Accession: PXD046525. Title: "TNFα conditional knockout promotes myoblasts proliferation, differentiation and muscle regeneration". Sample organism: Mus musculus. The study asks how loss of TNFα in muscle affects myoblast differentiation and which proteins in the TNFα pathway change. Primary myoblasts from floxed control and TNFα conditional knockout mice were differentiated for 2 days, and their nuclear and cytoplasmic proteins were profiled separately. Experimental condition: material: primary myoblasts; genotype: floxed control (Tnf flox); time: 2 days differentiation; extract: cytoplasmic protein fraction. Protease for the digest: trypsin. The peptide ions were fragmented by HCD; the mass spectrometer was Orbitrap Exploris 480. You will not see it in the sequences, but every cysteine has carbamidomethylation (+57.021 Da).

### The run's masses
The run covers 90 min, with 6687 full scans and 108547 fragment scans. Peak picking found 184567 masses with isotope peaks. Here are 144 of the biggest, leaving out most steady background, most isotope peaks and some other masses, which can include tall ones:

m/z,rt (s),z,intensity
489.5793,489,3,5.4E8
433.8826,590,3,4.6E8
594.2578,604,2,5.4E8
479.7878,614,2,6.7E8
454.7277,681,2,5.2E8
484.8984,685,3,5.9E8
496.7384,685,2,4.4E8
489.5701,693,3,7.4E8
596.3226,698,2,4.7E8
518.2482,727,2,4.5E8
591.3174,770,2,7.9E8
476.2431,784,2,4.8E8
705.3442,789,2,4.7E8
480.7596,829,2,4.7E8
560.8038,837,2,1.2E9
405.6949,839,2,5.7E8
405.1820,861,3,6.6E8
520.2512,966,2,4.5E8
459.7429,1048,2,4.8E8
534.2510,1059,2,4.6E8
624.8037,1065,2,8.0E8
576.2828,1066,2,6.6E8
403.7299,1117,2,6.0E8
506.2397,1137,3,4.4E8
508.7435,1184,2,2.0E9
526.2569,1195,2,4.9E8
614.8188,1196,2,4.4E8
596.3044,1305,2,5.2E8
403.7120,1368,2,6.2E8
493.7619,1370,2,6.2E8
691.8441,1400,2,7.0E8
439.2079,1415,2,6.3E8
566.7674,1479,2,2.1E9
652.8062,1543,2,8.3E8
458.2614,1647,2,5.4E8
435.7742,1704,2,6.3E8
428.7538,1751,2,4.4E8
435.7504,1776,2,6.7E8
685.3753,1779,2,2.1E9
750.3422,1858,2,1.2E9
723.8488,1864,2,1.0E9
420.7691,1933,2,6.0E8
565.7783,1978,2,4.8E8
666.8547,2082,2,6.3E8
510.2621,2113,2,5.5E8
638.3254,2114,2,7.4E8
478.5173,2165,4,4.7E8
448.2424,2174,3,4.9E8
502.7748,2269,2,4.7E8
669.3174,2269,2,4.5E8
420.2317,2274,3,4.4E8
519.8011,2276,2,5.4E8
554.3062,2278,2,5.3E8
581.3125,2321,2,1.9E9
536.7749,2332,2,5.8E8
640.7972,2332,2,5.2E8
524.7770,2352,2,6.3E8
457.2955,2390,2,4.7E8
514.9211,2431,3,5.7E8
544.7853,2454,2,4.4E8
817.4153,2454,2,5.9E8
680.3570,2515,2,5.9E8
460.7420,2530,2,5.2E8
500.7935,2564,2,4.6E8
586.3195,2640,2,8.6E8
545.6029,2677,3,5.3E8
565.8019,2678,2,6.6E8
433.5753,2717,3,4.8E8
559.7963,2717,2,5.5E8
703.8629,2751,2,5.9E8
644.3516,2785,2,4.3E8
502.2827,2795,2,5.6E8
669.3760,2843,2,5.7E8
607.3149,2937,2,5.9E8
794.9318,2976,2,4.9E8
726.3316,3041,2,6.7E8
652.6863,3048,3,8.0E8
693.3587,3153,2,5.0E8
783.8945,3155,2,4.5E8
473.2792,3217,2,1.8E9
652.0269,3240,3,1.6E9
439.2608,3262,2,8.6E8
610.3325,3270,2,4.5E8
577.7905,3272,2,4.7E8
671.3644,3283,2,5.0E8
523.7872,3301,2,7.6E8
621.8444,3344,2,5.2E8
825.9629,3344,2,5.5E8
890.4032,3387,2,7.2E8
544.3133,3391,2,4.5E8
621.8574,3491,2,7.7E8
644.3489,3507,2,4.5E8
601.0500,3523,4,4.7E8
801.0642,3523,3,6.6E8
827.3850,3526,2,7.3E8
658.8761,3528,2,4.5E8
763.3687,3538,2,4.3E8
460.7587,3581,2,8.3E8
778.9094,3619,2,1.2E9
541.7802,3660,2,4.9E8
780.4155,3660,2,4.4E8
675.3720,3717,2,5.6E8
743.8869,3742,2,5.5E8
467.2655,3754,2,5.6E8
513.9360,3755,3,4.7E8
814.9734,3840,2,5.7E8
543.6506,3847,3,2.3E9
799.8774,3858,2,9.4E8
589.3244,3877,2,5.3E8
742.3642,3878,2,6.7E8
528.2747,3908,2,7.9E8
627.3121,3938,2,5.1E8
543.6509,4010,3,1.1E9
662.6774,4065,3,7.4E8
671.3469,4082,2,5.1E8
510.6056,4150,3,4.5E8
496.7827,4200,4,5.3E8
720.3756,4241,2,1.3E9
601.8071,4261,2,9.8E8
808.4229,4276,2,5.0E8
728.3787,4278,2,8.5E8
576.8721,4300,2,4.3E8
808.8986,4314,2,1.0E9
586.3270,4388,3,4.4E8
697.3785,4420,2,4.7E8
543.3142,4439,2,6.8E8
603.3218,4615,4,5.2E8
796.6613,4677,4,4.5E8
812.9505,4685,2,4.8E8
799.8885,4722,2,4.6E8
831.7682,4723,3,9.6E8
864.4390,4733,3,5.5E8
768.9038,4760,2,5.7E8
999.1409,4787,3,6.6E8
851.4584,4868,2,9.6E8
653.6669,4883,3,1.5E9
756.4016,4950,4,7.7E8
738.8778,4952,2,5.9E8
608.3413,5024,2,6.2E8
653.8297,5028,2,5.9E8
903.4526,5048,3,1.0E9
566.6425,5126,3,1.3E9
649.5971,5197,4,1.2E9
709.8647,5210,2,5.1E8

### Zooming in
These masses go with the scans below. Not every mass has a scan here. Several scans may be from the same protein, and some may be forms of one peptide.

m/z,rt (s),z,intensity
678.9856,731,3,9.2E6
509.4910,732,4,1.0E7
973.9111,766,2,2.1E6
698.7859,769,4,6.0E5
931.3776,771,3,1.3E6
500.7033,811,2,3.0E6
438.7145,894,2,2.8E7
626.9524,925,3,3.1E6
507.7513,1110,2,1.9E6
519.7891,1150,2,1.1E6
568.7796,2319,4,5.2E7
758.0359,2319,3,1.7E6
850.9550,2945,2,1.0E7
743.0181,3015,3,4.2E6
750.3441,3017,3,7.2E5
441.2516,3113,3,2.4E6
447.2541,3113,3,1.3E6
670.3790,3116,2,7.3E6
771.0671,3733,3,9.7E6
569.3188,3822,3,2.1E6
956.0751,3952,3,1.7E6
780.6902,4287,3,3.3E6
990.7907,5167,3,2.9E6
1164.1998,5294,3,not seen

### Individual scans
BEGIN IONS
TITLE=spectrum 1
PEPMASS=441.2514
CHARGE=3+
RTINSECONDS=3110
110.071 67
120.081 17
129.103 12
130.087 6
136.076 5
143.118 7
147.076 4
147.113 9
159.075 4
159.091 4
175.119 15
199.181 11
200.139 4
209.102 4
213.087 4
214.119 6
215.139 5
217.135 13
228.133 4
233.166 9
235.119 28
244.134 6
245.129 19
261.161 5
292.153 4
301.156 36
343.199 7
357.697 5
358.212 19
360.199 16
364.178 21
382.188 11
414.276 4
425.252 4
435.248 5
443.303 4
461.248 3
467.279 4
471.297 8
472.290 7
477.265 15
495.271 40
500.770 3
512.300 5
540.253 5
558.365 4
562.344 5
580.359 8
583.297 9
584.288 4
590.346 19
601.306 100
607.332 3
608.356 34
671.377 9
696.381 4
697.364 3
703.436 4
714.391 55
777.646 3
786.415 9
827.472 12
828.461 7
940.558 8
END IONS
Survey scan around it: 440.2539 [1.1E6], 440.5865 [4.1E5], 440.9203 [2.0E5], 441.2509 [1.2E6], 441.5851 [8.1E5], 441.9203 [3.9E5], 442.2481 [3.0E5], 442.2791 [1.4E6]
Candidate: HPFLLLGT[Dehydrated]TANR
Probability: 0.85
Could also be: HPFLLLGTT[Dehydrated]ANR - 0.05
Same sequence; the site is what is uncertain.
Ion assignments (top candidate):
* 110.071 = Imm-H
* 120.081 = Imm-F
* 175.119 = y1
* 217.135 = int PF-CO
* 233.166 = int FL-CO
* 235.119 = b2
* 245.129 = int PF
* 261.161 = int FL
* 292.153 = y6-H2O^2+
* 301.156 = y6^2+
* 357.697 = y7^2+
* 358.212 = int PFL
* 360.199 = y3
* 364.178 = b3-H2O
* 382.188 = b3
* 435.248 = p-H2O^3+
* 461.248 = y4
* 467.279 = a4
* 471.297 = int PFLL
* 477.265 = b4-H2O
* 495.271 = b4
* 580.359 = a5
* 583.297 = y6-H2O
* 590.346 = b5-H2O
* 601.306 = y6
* 608.356 = b5
* 696.381 = y7-H2O
* 697.364 = y7-NH3
* 703.436 = b6-H2O
* 714.391 = y7
* 827.472 = y8
* 940.558 = y9

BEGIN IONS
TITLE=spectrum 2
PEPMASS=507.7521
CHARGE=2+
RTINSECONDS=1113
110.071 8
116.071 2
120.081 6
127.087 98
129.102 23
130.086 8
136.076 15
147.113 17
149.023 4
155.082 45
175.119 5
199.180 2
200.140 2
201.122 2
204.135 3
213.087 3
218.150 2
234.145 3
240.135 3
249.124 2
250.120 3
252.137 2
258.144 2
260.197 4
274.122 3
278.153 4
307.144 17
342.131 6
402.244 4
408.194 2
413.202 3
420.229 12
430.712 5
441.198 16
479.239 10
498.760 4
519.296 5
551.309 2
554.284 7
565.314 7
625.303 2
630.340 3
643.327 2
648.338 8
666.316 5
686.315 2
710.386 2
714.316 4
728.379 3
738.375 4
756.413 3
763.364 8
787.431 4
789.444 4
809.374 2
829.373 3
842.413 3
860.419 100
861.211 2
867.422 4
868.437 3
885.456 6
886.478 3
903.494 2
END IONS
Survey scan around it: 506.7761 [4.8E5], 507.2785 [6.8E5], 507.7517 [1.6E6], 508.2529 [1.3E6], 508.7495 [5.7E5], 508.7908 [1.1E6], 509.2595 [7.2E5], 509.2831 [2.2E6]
Candidate: GPPDEVICK
Probability: 0.99
Ion assignments:
* 127.087 = a2
* 129.102 = y1-H2O
* 130.086 = y1-NH3
* 147.113 = y1
* 155.082 = b2
* 213.087 = int PD
* 252.137 = b3
* 274.122 = int IC
* 307.144 = y2
* 342.131 = int PDE
* 420.229 = y3
* 430.712 = y7^2+
* 441.198 = int PDEV
* 479.239 = y8^2+
* 519.296 = y4
* 554.284 = int PDEVI
* 648.338 = y5
* 714.316 = int PDEVIC
* 763.364 = y6
* 842.413 = y7-H2O
* 860.419 = y7

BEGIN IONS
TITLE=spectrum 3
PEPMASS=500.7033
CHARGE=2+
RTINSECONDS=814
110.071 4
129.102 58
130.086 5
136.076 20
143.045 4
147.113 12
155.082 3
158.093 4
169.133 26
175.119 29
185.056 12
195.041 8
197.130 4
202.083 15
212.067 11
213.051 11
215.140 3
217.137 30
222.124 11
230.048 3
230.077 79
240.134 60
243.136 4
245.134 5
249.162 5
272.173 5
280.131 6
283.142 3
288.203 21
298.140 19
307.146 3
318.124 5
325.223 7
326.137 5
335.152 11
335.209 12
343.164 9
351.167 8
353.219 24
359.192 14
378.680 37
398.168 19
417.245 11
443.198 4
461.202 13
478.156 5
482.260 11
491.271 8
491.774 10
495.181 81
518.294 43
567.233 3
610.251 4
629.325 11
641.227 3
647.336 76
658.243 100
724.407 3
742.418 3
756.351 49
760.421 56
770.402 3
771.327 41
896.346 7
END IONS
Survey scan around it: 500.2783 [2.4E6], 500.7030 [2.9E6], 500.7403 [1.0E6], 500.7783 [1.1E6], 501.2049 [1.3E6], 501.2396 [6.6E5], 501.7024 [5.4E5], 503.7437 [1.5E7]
Candidate: DNLYCCR
Probability: 0.99
Ion assignments:
* 136.076 = Imm-Y
* 158.093 = y1-NH3
* 175.119 = y1
* 202.083 = a2
* 212.067 = b2-H2O
* 213.051 = b2-NH3
* 230.077 = b2
* 318.124 = y2-NH3
* 326.137 = b3-NH3
* 335.152 = y2
* 343.164 = b3
* 478.156 = y3-NH3
* 495.181 = y3
* 658.243 = y4
* 771.327 = y5

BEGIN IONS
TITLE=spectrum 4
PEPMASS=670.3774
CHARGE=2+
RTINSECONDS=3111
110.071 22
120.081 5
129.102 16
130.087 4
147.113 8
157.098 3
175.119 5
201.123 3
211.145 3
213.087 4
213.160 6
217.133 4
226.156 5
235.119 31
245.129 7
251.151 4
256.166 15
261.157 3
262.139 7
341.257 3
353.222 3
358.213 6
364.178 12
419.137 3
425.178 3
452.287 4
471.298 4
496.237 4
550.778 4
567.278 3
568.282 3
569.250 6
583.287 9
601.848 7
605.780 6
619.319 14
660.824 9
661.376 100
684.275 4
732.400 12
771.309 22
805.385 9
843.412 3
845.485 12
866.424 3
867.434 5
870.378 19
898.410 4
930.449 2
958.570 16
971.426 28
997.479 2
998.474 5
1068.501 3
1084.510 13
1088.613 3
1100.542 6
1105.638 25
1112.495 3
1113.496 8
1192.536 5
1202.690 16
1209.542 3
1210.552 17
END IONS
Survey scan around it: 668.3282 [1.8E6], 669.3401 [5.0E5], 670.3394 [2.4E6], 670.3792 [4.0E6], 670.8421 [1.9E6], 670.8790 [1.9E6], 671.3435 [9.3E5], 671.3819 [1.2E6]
Relative to scan 1, the neutral mass is about 18.01 Da heavier. Recurring here: that scan's b2 and y1. Moved by the same mass: scan 1's y6 to 619.319, y7 to 732.400, y8 to 845.485, y9 to 958.570.
Candidate: HPFLLLGTTANR
Probability: 0.99
Ion assignments:
* 110.071 = Imm-H
* 120.081 = Imm-F
* 175.119 = y1
* 217.133 = int PF-CO
* 235.119 = b2
* 245.129 = int PF
* 358.213 = int PFL
* 364.178 = b3-H2O
* 471.298 = int PFLL
* 601.848 = y11^2+
* 619.319 = y6
* 661.376 = p-H2O^2+
* 732.400 = y7
* 845.485 = y8
* 958.570 = y9
* 1088.613 = y10-NH3
* 1105.638 = y10
* 1202.690 = y11
Apparently also in the isolation window: VGVLTVSDSCFR (2+), giving b2 157.098, b3 256.166, y4 569.250, y5 684.275, y6 771.309, y7 870.378, y8 971.426, y9 1084.510

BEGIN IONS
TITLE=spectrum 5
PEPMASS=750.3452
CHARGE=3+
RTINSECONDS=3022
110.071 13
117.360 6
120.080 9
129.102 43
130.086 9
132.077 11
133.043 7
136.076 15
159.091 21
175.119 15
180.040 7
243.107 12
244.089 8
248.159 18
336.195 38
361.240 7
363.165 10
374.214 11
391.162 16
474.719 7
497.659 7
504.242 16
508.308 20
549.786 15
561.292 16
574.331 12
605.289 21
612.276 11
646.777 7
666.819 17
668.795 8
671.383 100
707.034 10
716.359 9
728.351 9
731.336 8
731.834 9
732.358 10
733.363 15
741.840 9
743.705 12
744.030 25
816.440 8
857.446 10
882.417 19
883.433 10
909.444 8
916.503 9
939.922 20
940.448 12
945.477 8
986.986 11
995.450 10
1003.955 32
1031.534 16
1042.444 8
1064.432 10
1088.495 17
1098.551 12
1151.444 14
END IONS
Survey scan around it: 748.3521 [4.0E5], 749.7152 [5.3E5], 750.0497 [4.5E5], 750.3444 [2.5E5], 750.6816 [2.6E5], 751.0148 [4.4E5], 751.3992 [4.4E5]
Candidate: NQQDGQLEESPGSWPGAGTIR and a sodium ion in place of a proton (+21.982 Da), position not fixed by the fragments
Probability: 0.40
Ion assignments:
* 159.091 = Imm-W
* 175.119 = y1
* 243.107 = b2
* 336.195 = y7^2+
* 549.786 = y11^2+
* 574.331 = y6
* 671.383 = y7
* 857.446 = y8
* 882.417 = y17^2+
* 939.922 = y18^2+
* 995.450 = y19-NH3^2+
* 1003.955 = y19^2+
* 1064.432 = b9
* 1098.551 = y11
* 1151.444 = b10

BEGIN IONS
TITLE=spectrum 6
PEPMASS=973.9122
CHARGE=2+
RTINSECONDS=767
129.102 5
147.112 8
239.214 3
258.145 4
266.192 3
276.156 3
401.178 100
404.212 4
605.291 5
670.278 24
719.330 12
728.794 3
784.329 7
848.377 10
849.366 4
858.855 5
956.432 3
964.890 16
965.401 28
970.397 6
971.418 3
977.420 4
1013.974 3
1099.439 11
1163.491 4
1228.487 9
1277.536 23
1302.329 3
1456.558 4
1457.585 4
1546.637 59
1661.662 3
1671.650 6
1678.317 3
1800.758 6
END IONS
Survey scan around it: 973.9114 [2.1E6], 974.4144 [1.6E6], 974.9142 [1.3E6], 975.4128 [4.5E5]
Candidate: REDPGDNWEEGGGGSGAEK
Probability: 0.99
Ion assignments:
* 129.102 = y1-H2O
* 147.112 = y1
* 258.145 = y2-H2O
* 276.156 = y2
* 401.178 = b3
* 404.212 = y4
* 605.291 = y7
* 670.278 = b6
* 719.330 = y9
* 728.794 = b14^2+
* 784.329 = b7
* 848.377 = y10
* 964.890 = p-H2O^2+
* 965.401 = p-NH3^2+
* 970.397 = b8
* 977.420 = y11
* 1099.439 = b9
* 1163.491 = y12
* 1228.487 = b10
* 1277.536 = y13
* 1456.558 = b14
* 1546.637 = y16
* 1661.662 = y17
* 1671.650 = b17

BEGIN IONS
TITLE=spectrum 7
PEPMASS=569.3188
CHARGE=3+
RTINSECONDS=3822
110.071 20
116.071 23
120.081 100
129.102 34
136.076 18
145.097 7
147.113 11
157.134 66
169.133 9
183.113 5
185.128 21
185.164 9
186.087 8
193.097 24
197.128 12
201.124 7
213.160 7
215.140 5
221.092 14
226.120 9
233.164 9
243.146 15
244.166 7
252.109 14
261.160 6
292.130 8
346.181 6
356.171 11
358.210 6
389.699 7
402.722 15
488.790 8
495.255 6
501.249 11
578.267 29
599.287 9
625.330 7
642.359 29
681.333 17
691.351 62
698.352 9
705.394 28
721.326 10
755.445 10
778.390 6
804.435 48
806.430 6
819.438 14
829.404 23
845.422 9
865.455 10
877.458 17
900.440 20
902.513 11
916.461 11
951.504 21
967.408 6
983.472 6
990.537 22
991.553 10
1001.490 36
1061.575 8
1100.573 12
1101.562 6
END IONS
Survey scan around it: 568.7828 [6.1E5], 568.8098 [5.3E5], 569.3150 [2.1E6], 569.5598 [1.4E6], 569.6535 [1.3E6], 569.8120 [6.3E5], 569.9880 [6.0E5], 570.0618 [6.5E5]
Candidate: HNPTGAILFLGQVNKP
Probability: 0.99
Ion assignments:
* 110.071 = Imm-H
* 116.071 = y1
* 120.081 = Imm-F
* 244.166 = y2
* 252.109 = b2
* 346.181 = b7^2+
* 358.210 = y3
* 402.722 = b8^2+
* 578.267 = b6
* 625.330 = b12^2+
* 642.359 = y6
* 691.351 = b7
* 755.445 = y7
* 804.435 = b8
* 902.513 = y8
* 951.504 = b9
Apparently also in the isolation window: ALAFHPVEPVLVTASEDHTLK (4+), giving y1 147.113, b2 185.128, y7 829.404, b8 865.455, y8 900.440, y9 1001.490, b10 1061.575

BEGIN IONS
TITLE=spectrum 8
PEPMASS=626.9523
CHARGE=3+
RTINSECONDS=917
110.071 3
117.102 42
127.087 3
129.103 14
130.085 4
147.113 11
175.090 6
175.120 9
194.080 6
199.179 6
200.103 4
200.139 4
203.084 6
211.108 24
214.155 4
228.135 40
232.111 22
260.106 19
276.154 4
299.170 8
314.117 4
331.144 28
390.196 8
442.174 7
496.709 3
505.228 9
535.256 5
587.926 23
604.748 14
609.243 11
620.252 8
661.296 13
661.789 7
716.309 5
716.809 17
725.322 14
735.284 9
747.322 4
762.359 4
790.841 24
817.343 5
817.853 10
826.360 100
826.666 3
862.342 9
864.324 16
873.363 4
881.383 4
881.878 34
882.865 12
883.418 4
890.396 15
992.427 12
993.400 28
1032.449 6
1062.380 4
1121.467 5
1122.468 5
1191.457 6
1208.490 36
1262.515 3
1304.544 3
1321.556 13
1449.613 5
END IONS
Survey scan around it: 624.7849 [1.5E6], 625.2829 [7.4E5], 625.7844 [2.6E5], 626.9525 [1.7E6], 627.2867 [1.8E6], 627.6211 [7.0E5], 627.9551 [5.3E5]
Candidate: VQAMQISEKEDDDNEK
Probability: 0.99
Ion assignments:
* 129.103 = y1-H2O
* 130.085 = y1-NH3
* 147.113 = y1
* 175.090 = int AM-CO
* 200.103 = int QA
* 200.139 = a2
* 203.084 = int AM
* 211.108 = b2-NH3
* 228.135 = b2
* 232.111 = int MQ-CO
* 260.106 = int MQ
* 276.154 = y2
* 299.170 = b3
* 331.144 = int QAM
* 390.196 = y3
* 496.709 = y8^2+
* 505.228 = y4
* 604.748 = y10^2+
* 620.252 = y5
* 661.296 = y11^2+
* 716.309 = y12-H2O^2+
* 716.809 = y12-NH3^2+
* 725.322 = y12^2+
* 735.284 = y6
* 790.841 = y13^2+
* 817.343 = y14-H2O^2+
* 817.853 = y14-NH3^2+
* 826.360 = y14^2+
* 864.324 = y7
* 881.383 = y15-H2O^2+
* 881.878 = y15-NH3^2+
* 890.396 = y15^2+
* 992.427 = y8
* 1121.467 = y9
* 1122.468 = y9 13C
* 1191.457 = y10-NH3
* 1208.490 = y10
* 1304.544 = y11-NH3
* 1321.556 = y11
* 1449.613 = y12

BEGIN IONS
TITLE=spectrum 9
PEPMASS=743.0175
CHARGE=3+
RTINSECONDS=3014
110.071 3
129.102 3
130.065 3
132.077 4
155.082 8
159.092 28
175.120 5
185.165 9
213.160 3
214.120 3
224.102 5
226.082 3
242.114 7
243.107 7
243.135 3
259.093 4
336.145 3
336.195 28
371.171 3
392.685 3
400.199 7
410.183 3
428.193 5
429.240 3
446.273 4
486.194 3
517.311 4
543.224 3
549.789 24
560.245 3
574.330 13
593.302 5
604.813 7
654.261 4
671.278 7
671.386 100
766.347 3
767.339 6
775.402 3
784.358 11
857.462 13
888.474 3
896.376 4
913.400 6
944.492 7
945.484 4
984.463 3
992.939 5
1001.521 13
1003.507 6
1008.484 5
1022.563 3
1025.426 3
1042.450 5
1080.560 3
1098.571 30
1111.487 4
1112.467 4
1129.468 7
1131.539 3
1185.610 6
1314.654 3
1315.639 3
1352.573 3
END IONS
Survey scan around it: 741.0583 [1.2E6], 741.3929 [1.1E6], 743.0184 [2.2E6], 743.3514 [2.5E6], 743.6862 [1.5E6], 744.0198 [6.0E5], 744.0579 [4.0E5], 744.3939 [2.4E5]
Candidate: NQQDGQLEESPGSWPGAGTIR
Probability: 0.99
Ion assignments:
* 155.082 = int PG
* 159.092 = Imm-W
* 175.120 = y1
* 224.102 = int SPG-H2O
* 226.082 = b2-NH3
* 242.114 = int SPG
* 243.107 = b2
* 243.135 = int LE
* 259.093 = int EE
* 336.195 = y7^2+
* 371.171 = b3
* 428.193 = int PGSW
* 429.240 = y8^2+
* 446.273 = y4
* 486.194 = b4
* 517.311 = y5
* 543.224 = b5
* 549.789 = y11^2+
* 574.330 = y6
* 593.302 = y12^2+
* 671.278 = b6
* 671.386 = y7
* 766.347 = b7-H2O
* 767.339 = b7-NH3
* 784.358 = b7
* 857.462 = y8
* 896.376 = b8-NH3
* 913.400 = b8
* 944.492 = y9
* 984.463 = y19-NH3^2+
* 1001.521 = y10
* 1025.426 = b9-NH3
* 1042.450 = b9
* 1080.560 = y11-H2O
* 1098.571 = y11
* 1111.487 = b10-H2O
* 1112.467 = b10-NH3
* 1129.468 = b10
* 1185.610 = y12
* 1314.654 = y13
* 1352.573 = b13-H2O

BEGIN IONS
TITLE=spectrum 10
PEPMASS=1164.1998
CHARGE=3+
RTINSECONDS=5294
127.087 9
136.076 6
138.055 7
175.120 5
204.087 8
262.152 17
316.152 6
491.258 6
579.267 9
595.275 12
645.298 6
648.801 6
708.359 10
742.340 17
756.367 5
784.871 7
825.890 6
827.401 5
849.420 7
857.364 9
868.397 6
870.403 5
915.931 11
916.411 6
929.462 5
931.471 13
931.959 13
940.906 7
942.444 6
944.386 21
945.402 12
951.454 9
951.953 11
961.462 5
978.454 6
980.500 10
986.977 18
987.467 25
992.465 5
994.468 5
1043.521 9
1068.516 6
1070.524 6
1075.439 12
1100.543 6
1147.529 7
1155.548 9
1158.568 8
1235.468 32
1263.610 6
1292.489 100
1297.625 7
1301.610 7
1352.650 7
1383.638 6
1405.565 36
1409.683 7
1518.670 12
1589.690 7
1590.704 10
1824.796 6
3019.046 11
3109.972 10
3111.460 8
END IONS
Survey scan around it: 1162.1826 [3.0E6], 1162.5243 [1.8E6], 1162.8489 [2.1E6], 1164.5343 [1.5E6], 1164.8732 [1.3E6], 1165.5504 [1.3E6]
Candidate: GPPDEVICKENISEVYAALLGCMSDYTTDSR
Probability: 0.99
Ion assignments:
* 127.087 = a2
* 136.076 = Imm-Y
* 175.120 = y1
* 262.152 = y2
* 316.152 = int SEV
* 579.267 = y5
* 595.275 = b6
* 708.359 = b7
* 742.340 = y6
* 784.871 = b14^2+
* 825.890 = b15-NH3^2+
* 857.364 = y7
* 868.397 = b8
* 915.931 = b16^2+
* 942.444 = b17-H2O^2+
* 944.386 = y8
* 951.454 = b17^2+
* 951.953 = b17^2+ 13C
* 986.977 = b18^2+
* 1043.521 = b19^2+
* 1075.439 = y9
* 1235.468 = y10
* 1292.489 = y11
* 1352.650 = b12
* 1405.565 = y12
* 1518.670 = y13
* 1589.690 = y14
* 1590.704 = y14 13C

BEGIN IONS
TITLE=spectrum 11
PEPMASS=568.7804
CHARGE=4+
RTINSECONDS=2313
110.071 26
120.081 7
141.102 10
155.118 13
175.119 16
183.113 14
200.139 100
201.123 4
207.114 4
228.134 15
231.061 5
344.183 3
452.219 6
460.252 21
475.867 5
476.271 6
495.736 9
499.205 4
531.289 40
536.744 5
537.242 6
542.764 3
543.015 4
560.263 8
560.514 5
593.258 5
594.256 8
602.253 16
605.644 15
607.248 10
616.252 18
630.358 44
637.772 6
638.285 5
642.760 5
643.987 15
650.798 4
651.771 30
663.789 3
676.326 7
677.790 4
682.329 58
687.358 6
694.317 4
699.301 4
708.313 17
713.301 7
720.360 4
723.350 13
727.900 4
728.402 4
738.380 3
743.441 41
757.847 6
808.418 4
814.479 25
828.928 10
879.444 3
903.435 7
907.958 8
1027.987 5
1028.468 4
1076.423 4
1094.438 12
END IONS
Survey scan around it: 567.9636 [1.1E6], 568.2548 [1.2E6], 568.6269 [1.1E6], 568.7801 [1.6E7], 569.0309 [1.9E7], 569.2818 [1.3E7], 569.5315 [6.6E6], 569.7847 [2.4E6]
Candidate: NIDDGTSDRPYSHALVAGIDR
Probability: 0.99
Ion assignments:
* 110.071 = Imm-H
* 175.119 = y1
* 200.139 = a2
* 228.134 = b2
* 231.061 = int DD
* 460.252 = y4
* 476.271 = y9^2+
* 531.289 = y5
* 605.644 = y17^3+
* 616.252 = b6
* 630.358 = y6
* 643.987 = y18^3+
* 682.329 = y19^3+
* 727.900 = y13^2+
* 728.402 = y13^2+ 13C
* 743.441 = y7
* 814.479 = y8
* 828.928 = y15^2+
* 879.444 = y16^2+
* 907.958 = y17^2+

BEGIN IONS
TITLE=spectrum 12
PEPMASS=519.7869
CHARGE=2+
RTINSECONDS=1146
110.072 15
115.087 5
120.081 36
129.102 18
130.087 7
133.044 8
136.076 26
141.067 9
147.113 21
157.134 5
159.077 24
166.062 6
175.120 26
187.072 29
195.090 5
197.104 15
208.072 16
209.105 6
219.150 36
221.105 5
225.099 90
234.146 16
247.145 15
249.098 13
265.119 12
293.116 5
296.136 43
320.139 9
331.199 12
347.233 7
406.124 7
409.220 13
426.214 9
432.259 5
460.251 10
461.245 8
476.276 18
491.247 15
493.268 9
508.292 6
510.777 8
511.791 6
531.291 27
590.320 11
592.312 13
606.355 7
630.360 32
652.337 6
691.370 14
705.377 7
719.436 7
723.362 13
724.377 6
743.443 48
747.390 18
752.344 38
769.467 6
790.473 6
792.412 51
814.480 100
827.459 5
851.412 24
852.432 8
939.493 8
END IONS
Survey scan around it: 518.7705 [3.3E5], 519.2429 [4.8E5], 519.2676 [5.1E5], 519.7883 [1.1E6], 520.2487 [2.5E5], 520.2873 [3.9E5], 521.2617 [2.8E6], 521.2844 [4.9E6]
Relative to scan 11, the neutral mass is about 1233.53 Da lighter. Shared peaks include that scan's y1, y4, y5, y6, y7, y8 and y9^2+.
Candidate: SHALVAGIDR
Probability: 0.99
Ion assignments:
* 110.072 = Imm-H
* 175.120 = y1
* 197.104 = a2
* 209.105 = int HA
* 225.099 = b2
* 296.136 = b3
* 409.220 = b4
* 460.251 = y4
* 476.276 = y9^2+
* 508.292 = b5
* 531.291 = y5
* 630.360 = y6
* 743.443 = y7
* 814.480 = y8

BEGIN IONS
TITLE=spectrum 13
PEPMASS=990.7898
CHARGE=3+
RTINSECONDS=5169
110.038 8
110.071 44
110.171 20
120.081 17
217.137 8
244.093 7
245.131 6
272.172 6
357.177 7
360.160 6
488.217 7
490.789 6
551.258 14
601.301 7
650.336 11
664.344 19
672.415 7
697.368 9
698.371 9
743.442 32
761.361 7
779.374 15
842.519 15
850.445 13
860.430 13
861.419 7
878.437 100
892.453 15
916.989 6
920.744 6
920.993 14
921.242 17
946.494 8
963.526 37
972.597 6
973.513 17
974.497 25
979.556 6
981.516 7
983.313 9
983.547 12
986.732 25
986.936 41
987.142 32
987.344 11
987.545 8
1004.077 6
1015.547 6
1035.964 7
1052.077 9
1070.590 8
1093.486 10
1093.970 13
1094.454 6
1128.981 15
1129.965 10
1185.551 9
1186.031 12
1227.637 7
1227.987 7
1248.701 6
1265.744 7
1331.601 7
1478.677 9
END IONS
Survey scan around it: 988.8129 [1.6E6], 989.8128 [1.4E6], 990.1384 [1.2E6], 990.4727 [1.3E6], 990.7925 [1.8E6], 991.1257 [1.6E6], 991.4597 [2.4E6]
Candidate: MLDQLLAN[Deamidated]GCFDIFTAEENHPFCVK
Probability: 0.90
Ion assignments:
* 110.071 = Imm-H
* 120.081 = Imm-F
* 217.137 = a2
* 245.131 = b2
* 360.160 = b3
* 488.217 = b4
* 601.301 = b5
* 650.336 = y5
* 697.368 = b6-NH3
* 1035.964 = y17^2+
* 1093.486 = y18^2+
* 1128.981 = y19^2+
* 1185.551 = y20^2+
* 1331.601 = y11
* 1478.677 = y12

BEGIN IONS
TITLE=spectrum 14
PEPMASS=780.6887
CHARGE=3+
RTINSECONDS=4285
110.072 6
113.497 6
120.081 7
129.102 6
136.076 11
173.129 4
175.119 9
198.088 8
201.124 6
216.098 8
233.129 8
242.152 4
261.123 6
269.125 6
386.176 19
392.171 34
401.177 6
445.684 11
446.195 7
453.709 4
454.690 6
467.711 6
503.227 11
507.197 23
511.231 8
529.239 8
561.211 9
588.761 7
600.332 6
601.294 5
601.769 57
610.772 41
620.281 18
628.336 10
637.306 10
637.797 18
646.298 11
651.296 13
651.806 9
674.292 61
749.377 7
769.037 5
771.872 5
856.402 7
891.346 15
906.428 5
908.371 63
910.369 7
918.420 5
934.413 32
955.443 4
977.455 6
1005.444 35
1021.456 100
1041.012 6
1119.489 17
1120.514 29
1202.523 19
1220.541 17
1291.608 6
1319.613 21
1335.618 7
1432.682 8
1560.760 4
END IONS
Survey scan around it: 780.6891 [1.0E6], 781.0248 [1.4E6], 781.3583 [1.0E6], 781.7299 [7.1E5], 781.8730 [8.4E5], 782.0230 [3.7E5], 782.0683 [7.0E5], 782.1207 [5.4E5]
Candidate: REDCLPYANTVLQCLDGCR
Probability: 0.99
Ion assignments:
* 136.076 = Imm-Y
* 173.129 = int TV-CO
* 175.119 = y1
* 198.088 = int NT-H2O
* 201.124 = int TV
* 216.098 = int NT
* 233.129 = int PY-CO
* 242.152 = int LQ
* 261.123 = int PY
* 269.125 = b2-NH3
* 386.176 = b6^2+
* 392.171 = y3
* 401.177 = b3
* 445.684 = y7-H2O^2+
* 454.690 = y7^2+
* 467.711 = b7^2+
* 503.227 = b8^2+
* 507.197 = y4
* 511.231 = y8^2+
* 561.211 = b4
* 601.769 = b10-H2O^2+
* 610.772 = b10^2+
* 620.281 = y5
* 646.298 = a5
* 651.296 = b11-H2O^2+
* 674.292 = b5
* 771.872 = b13-H2O^2+
* 891.346 = y7-NH3
* 908.371 = y7
* 934.413 = b7
* 977.455 = a8
* 1005.444 = b8
* 1021.456 = y8
* 1119.489 = b9
* 1120.514 = y9
* 1202.523 = b10-H2O
* 1220.541 = b10
* 1291.608 = a11
* 1319.613 = b11
* 1335.618 = y11
* 1432.682 = b12
* 1560.760 = b13

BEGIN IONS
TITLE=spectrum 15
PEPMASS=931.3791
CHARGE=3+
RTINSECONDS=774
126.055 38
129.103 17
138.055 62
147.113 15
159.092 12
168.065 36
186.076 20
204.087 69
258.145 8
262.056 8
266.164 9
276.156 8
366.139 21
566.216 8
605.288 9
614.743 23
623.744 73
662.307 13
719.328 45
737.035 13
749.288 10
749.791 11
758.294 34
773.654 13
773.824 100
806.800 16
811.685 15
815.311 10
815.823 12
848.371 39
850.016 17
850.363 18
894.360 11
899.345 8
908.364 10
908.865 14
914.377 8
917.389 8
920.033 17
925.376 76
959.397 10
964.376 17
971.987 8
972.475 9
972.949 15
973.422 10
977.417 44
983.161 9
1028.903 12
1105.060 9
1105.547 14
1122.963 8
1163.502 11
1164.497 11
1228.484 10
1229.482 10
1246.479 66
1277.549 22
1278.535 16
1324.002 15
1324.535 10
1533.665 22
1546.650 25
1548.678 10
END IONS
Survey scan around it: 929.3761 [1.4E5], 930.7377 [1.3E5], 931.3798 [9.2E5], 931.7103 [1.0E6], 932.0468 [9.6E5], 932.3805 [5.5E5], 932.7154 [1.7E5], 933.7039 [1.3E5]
Compared with scan 6, the neutral mass is about 845.31 Da heavier. The peaks in common include that scan's y2, y7, y9, y10, y11, y12, y13 and y16. Moved by the same mass: that scan's b3 to 1246.479 (b10 here).
Candidate: EDDDNEKREDPGDNWEEGGGGSGAEK
Probability: 0.90
Ion assignments:
* 129.103 = y1-H2O
* 147.113 = y1
* 159.092 = Imm-W
* 258.145 = y2-H2O
* 276.156 = y2
* 605.288 = y7
* 614.743 = b10-H2O^2+
* 623.744 = b10^2+
* 662.307 = y8
* 719.328 = y9
* 749.288 = b13-H2O^2+
* 749.791 = b13-NH3^2+
* 758.294 = b13^2+
* 773.824 = y16^2+
* 806.800 = b14-NH3^2+
* 815.311 = b14^2+
* 848.371 = y10
* 850.016 = y24^3+
* 899.345 = b15-H2O^2+
* 908.364 = b15^2+
* 908.865 = b15^2+ 13C
* 925.376 = p-H2O^3+
* 959.397 = y11-H2O
* 964.376 = b16-NH3^2+
* 977.417 = y11
* 1028.903 = b17-NH3^2+
* 1163.502 = y12
* 1164.497 = y12 13C
* 1228.484 = b10-H2O
* 1229.482 = b10-H2O 13C
* 1246.479 = b10
* 1277.549 = y13
* 1546.650 = y16

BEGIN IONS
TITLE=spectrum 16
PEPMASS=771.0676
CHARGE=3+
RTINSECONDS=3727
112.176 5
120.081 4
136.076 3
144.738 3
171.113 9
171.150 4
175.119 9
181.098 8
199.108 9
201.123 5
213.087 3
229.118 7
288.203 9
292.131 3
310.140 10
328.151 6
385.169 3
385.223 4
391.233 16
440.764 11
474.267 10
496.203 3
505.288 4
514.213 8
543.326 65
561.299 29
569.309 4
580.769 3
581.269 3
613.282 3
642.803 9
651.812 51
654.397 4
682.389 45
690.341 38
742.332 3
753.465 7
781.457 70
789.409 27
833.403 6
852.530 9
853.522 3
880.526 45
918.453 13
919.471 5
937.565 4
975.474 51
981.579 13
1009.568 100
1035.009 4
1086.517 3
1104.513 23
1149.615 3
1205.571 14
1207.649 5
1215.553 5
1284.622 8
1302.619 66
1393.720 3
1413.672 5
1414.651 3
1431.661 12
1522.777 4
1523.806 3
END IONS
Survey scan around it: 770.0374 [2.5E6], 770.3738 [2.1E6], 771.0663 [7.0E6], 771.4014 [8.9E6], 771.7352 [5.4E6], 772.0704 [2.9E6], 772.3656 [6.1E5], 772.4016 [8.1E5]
Candidate: DRLPSIVVEPTEGEVESGELR
Probability: 0.99
Ion assignments:
* 171.113 = int PT-CO
* 175.119 = y1
* 181.098 = int PT-H2O
* 199.108 = int PT
* 201.123 = int SI
* 229.118 = int VE
* 288.203 = y2
* 310.140 = int EPT-H2O
* 328.151 = int EPT
* 385.169 = int PTEG
* 385.223 = b3
* 391.233 = b7^2+
* 440.764 = b8^2+
* 474.267 = y4
* 505.288 = b9^2+
* 514.213 = int PTEGE
* 561.299 = y5
* 569.309 = b5
* 613.282 = int PTEGEV
* 642.803 = y12-H2O^2+
* 651.812 = y12^2+
* 654.397 = a6
* 682.389 = b6
* 690.341 = y6
* 753.465 = a7
* 781.457 = b7
* 789.409 = y7
* 852.530 = a8
* 880.526 = b8
* 918.453 = y8
* 919.471 = b17^2+
* 975.474 = y9
* 981.579 = a9
* 1009.568 = b9
* 1104.513 = y10
* 1205.571 = y11
* 1302.619 = y12
* 1431.661 = y13
* 1522.777 = b14

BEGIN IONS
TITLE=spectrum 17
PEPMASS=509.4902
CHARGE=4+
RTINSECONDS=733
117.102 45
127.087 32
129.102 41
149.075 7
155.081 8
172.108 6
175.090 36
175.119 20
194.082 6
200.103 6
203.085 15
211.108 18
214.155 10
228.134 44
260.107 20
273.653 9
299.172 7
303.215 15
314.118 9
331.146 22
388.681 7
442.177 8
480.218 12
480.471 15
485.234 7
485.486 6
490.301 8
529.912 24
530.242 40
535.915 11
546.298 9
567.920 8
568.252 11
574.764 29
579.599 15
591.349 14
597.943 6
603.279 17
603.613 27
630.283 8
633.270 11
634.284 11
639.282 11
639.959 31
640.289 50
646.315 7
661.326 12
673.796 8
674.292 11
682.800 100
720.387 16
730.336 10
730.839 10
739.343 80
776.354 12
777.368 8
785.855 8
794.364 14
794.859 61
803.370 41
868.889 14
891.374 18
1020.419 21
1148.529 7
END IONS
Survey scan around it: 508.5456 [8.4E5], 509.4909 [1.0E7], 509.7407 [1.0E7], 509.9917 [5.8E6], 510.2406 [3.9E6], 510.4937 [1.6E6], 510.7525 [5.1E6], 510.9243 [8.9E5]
Relative to scan 8, the neutral mass is about 156.10 Da heavier. Recurring here: scan 8's b2 and b3. Moved by the same mass: that scan's y1 to 303.215 (y2 here), y3 to 546.298 (y4 here), y4 to 661.326 (y5 here), y5 to 776.354 (y6 here), y6 to 891.374 (y7 here).
Candidate: VQAMQISEKEDDDNEKR
Probability: 0.99
Ion assignments:
* 172.108 = int QA-CO
* 175.090 = int AM-CO
* 175.119 = y1
* 200.103 = int QA
* 203.085 = int AM
* 211.108 = b2-NH3
* 228.134 = b2
* 260.107 = int MQ
* 273.653 = y4^2+
* 299.172 = b3
* 303.215 = y2
* 331.146 = int QAM
* 388.681 = y6^2+
* 535.915 = y13^3+
* 546.298 = y4
* 574.764 = y9^2+
* 579.599 = y14^3+
* 603.279 = y15^3+
* 603.613 = y15^3+ 13C
* 630.283 = y10-H2O^2+
* 639.282 = y10^2+
* 661.326 = y5
* 673.796 = y11-H2O^2+
* 674.292 = y11-NH3^2+
* 682.800 = y11^2+
* 730.336 = y12-H2O^2+
* 730.839 = y12-NH3^2+
* 739.343 = y12^2+
* 776.354 = y6
* 794.364 = y13-H2O^2+
* 794.859 = y13-NH3^2+
* 803.370 = y13^2+
* 868.889 = y14^2+
* 891.374 = y7
* 1020.419 = y8
* 1148.529 = y9

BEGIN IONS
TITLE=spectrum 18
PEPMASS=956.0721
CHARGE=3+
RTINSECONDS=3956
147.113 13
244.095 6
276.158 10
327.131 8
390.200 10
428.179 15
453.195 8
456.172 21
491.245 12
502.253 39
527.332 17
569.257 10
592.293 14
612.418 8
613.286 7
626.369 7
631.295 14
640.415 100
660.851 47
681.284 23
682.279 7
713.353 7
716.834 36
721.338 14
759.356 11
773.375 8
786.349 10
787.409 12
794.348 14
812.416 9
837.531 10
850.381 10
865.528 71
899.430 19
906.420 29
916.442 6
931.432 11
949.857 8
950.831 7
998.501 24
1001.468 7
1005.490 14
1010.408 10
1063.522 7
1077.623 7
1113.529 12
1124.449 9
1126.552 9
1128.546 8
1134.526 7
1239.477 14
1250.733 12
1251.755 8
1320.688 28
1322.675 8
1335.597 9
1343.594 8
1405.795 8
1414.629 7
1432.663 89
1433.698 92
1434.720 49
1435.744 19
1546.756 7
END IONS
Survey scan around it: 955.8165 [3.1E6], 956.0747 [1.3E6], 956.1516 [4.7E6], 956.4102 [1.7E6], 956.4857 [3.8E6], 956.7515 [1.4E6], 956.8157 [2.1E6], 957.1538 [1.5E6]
Candidate: WPPEEFLVQEDEQDNCEETTNEK
Probability: 0.99
Ion assignments:
* 147.113 = y1
* 276.158 = y2
* 390.200 = y3
* 491.245 = y4
* 592.293 = y5
* 721.338 = y6
* 786.349 = b6
* 850.381 = y7
* 899.430 = b7
* 998.501 = b8
* 1010.408 = y8
* 1124.449 = y9
* 1126.552 = b9
* 1239.477 = y10
Apparently also in the isolation window: RVSAILPGAPDNELPSNEVFQEPEEK (3+), giving y4 502.253, b5 527.332, y5 631.295, b6 640.415, y6 759.356, b9 865.528, y7 906.420, y8 1005.490, y9 1134.526, b13 1320.688, y12 1432.663

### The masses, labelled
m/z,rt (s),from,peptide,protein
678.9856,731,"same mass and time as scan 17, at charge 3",VQAMQISEKEDDDNEKR,Cdv3
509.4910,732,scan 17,VQAMQISEKEDDDNEKR,Cdv3
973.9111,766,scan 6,REDPGDNWEEGGGGSGAEK,Cdv3
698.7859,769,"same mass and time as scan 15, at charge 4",EDDDNEKREDPGDNWEEGGGGSGAEK,Cdv3
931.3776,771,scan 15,EDDDNEKREDPGDNWEEGGGGSGAEK,Cdv3
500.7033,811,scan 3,DNLYCCR,Ahcyl1 (or a close relative)
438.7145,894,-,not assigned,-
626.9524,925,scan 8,VQAMQISEKEDDDNEK,Cdv3
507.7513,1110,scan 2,GPPDEVICK,Tbcd
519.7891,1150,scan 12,SHALVAGIDR,Rpl27
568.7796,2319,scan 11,NIDDGTSDRPYSHALVAGIDR,Rpl27
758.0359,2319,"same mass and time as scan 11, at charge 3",NIDDGTSDRPYSHALVAGIDR,Rpl27
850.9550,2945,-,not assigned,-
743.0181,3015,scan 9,NQQDGQLEESPGSWPGAGTIR,Gmppa
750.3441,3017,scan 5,"NQQDGQLEESPGSWPGAGTIR and a sodium ion in place of a proton (+21.982 Da), position not fixed by the fragments (only a guess)","Gmppa, if the peptide is right"
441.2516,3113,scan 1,HPFLLLGT[Dehydrated]TANR (site uncertain),Gmppa
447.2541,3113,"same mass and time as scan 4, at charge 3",HPFLLLGTTANR,Gmppa
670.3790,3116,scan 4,HPFLLLGTTANR,Gmppa
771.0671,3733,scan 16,DRLPSIVVEPTEGEVESGELR,Lbh
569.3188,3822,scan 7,HNPTGAILFLGQVNKP,Serpine2
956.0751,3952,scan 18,WPPEEFLVQEDEQDNCEETTNEK,Lbh
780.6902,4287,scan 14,REDCLPYANTVLQCLDGCR,Tbcd
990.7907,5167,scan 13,MLDQLLAN[Deamidated]GCFDIFTAEENHPFCVK,Tbcd
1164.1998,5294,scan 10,GPPDEVICKENISEVYAALLGCMSDYTTDSR,Tbcd

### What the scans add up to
- Scans 1, 4 and 9: 2 peptides of Mannose-1-phosphate guanylyltransferase regulatory subunit alpha (Gmppa, Q922H4). These scans cover residues 135-146 and 201-221 of its 420 residues. Scan 5 may belong here too.
- Scans 2, 10, 13 and 14: 4 peptides of Tubulin-specific chaperone D (Tbcd, Q8BYA0). These scans cover residues 266-284, 837-867 and 1049-1073 of its 1196 residues.
- Scans 6, 8, 15 and 17: 4 peptides of Protein CDV3 (Cdv3, Q4VAA2). These scans cover residues 125-159 of its 281 residues.
- Scans 11 and 12: 2 peptides of Large ribosomal subunit protein eL27 (Rpl27, P61358). These scans cover residues 28-48 of its 136 residues.
- Scans 16 and 18: 2 peptides of Protein LBH (Lbh, Q9CX60). These scans cover residues 59-102 of its 105 residues.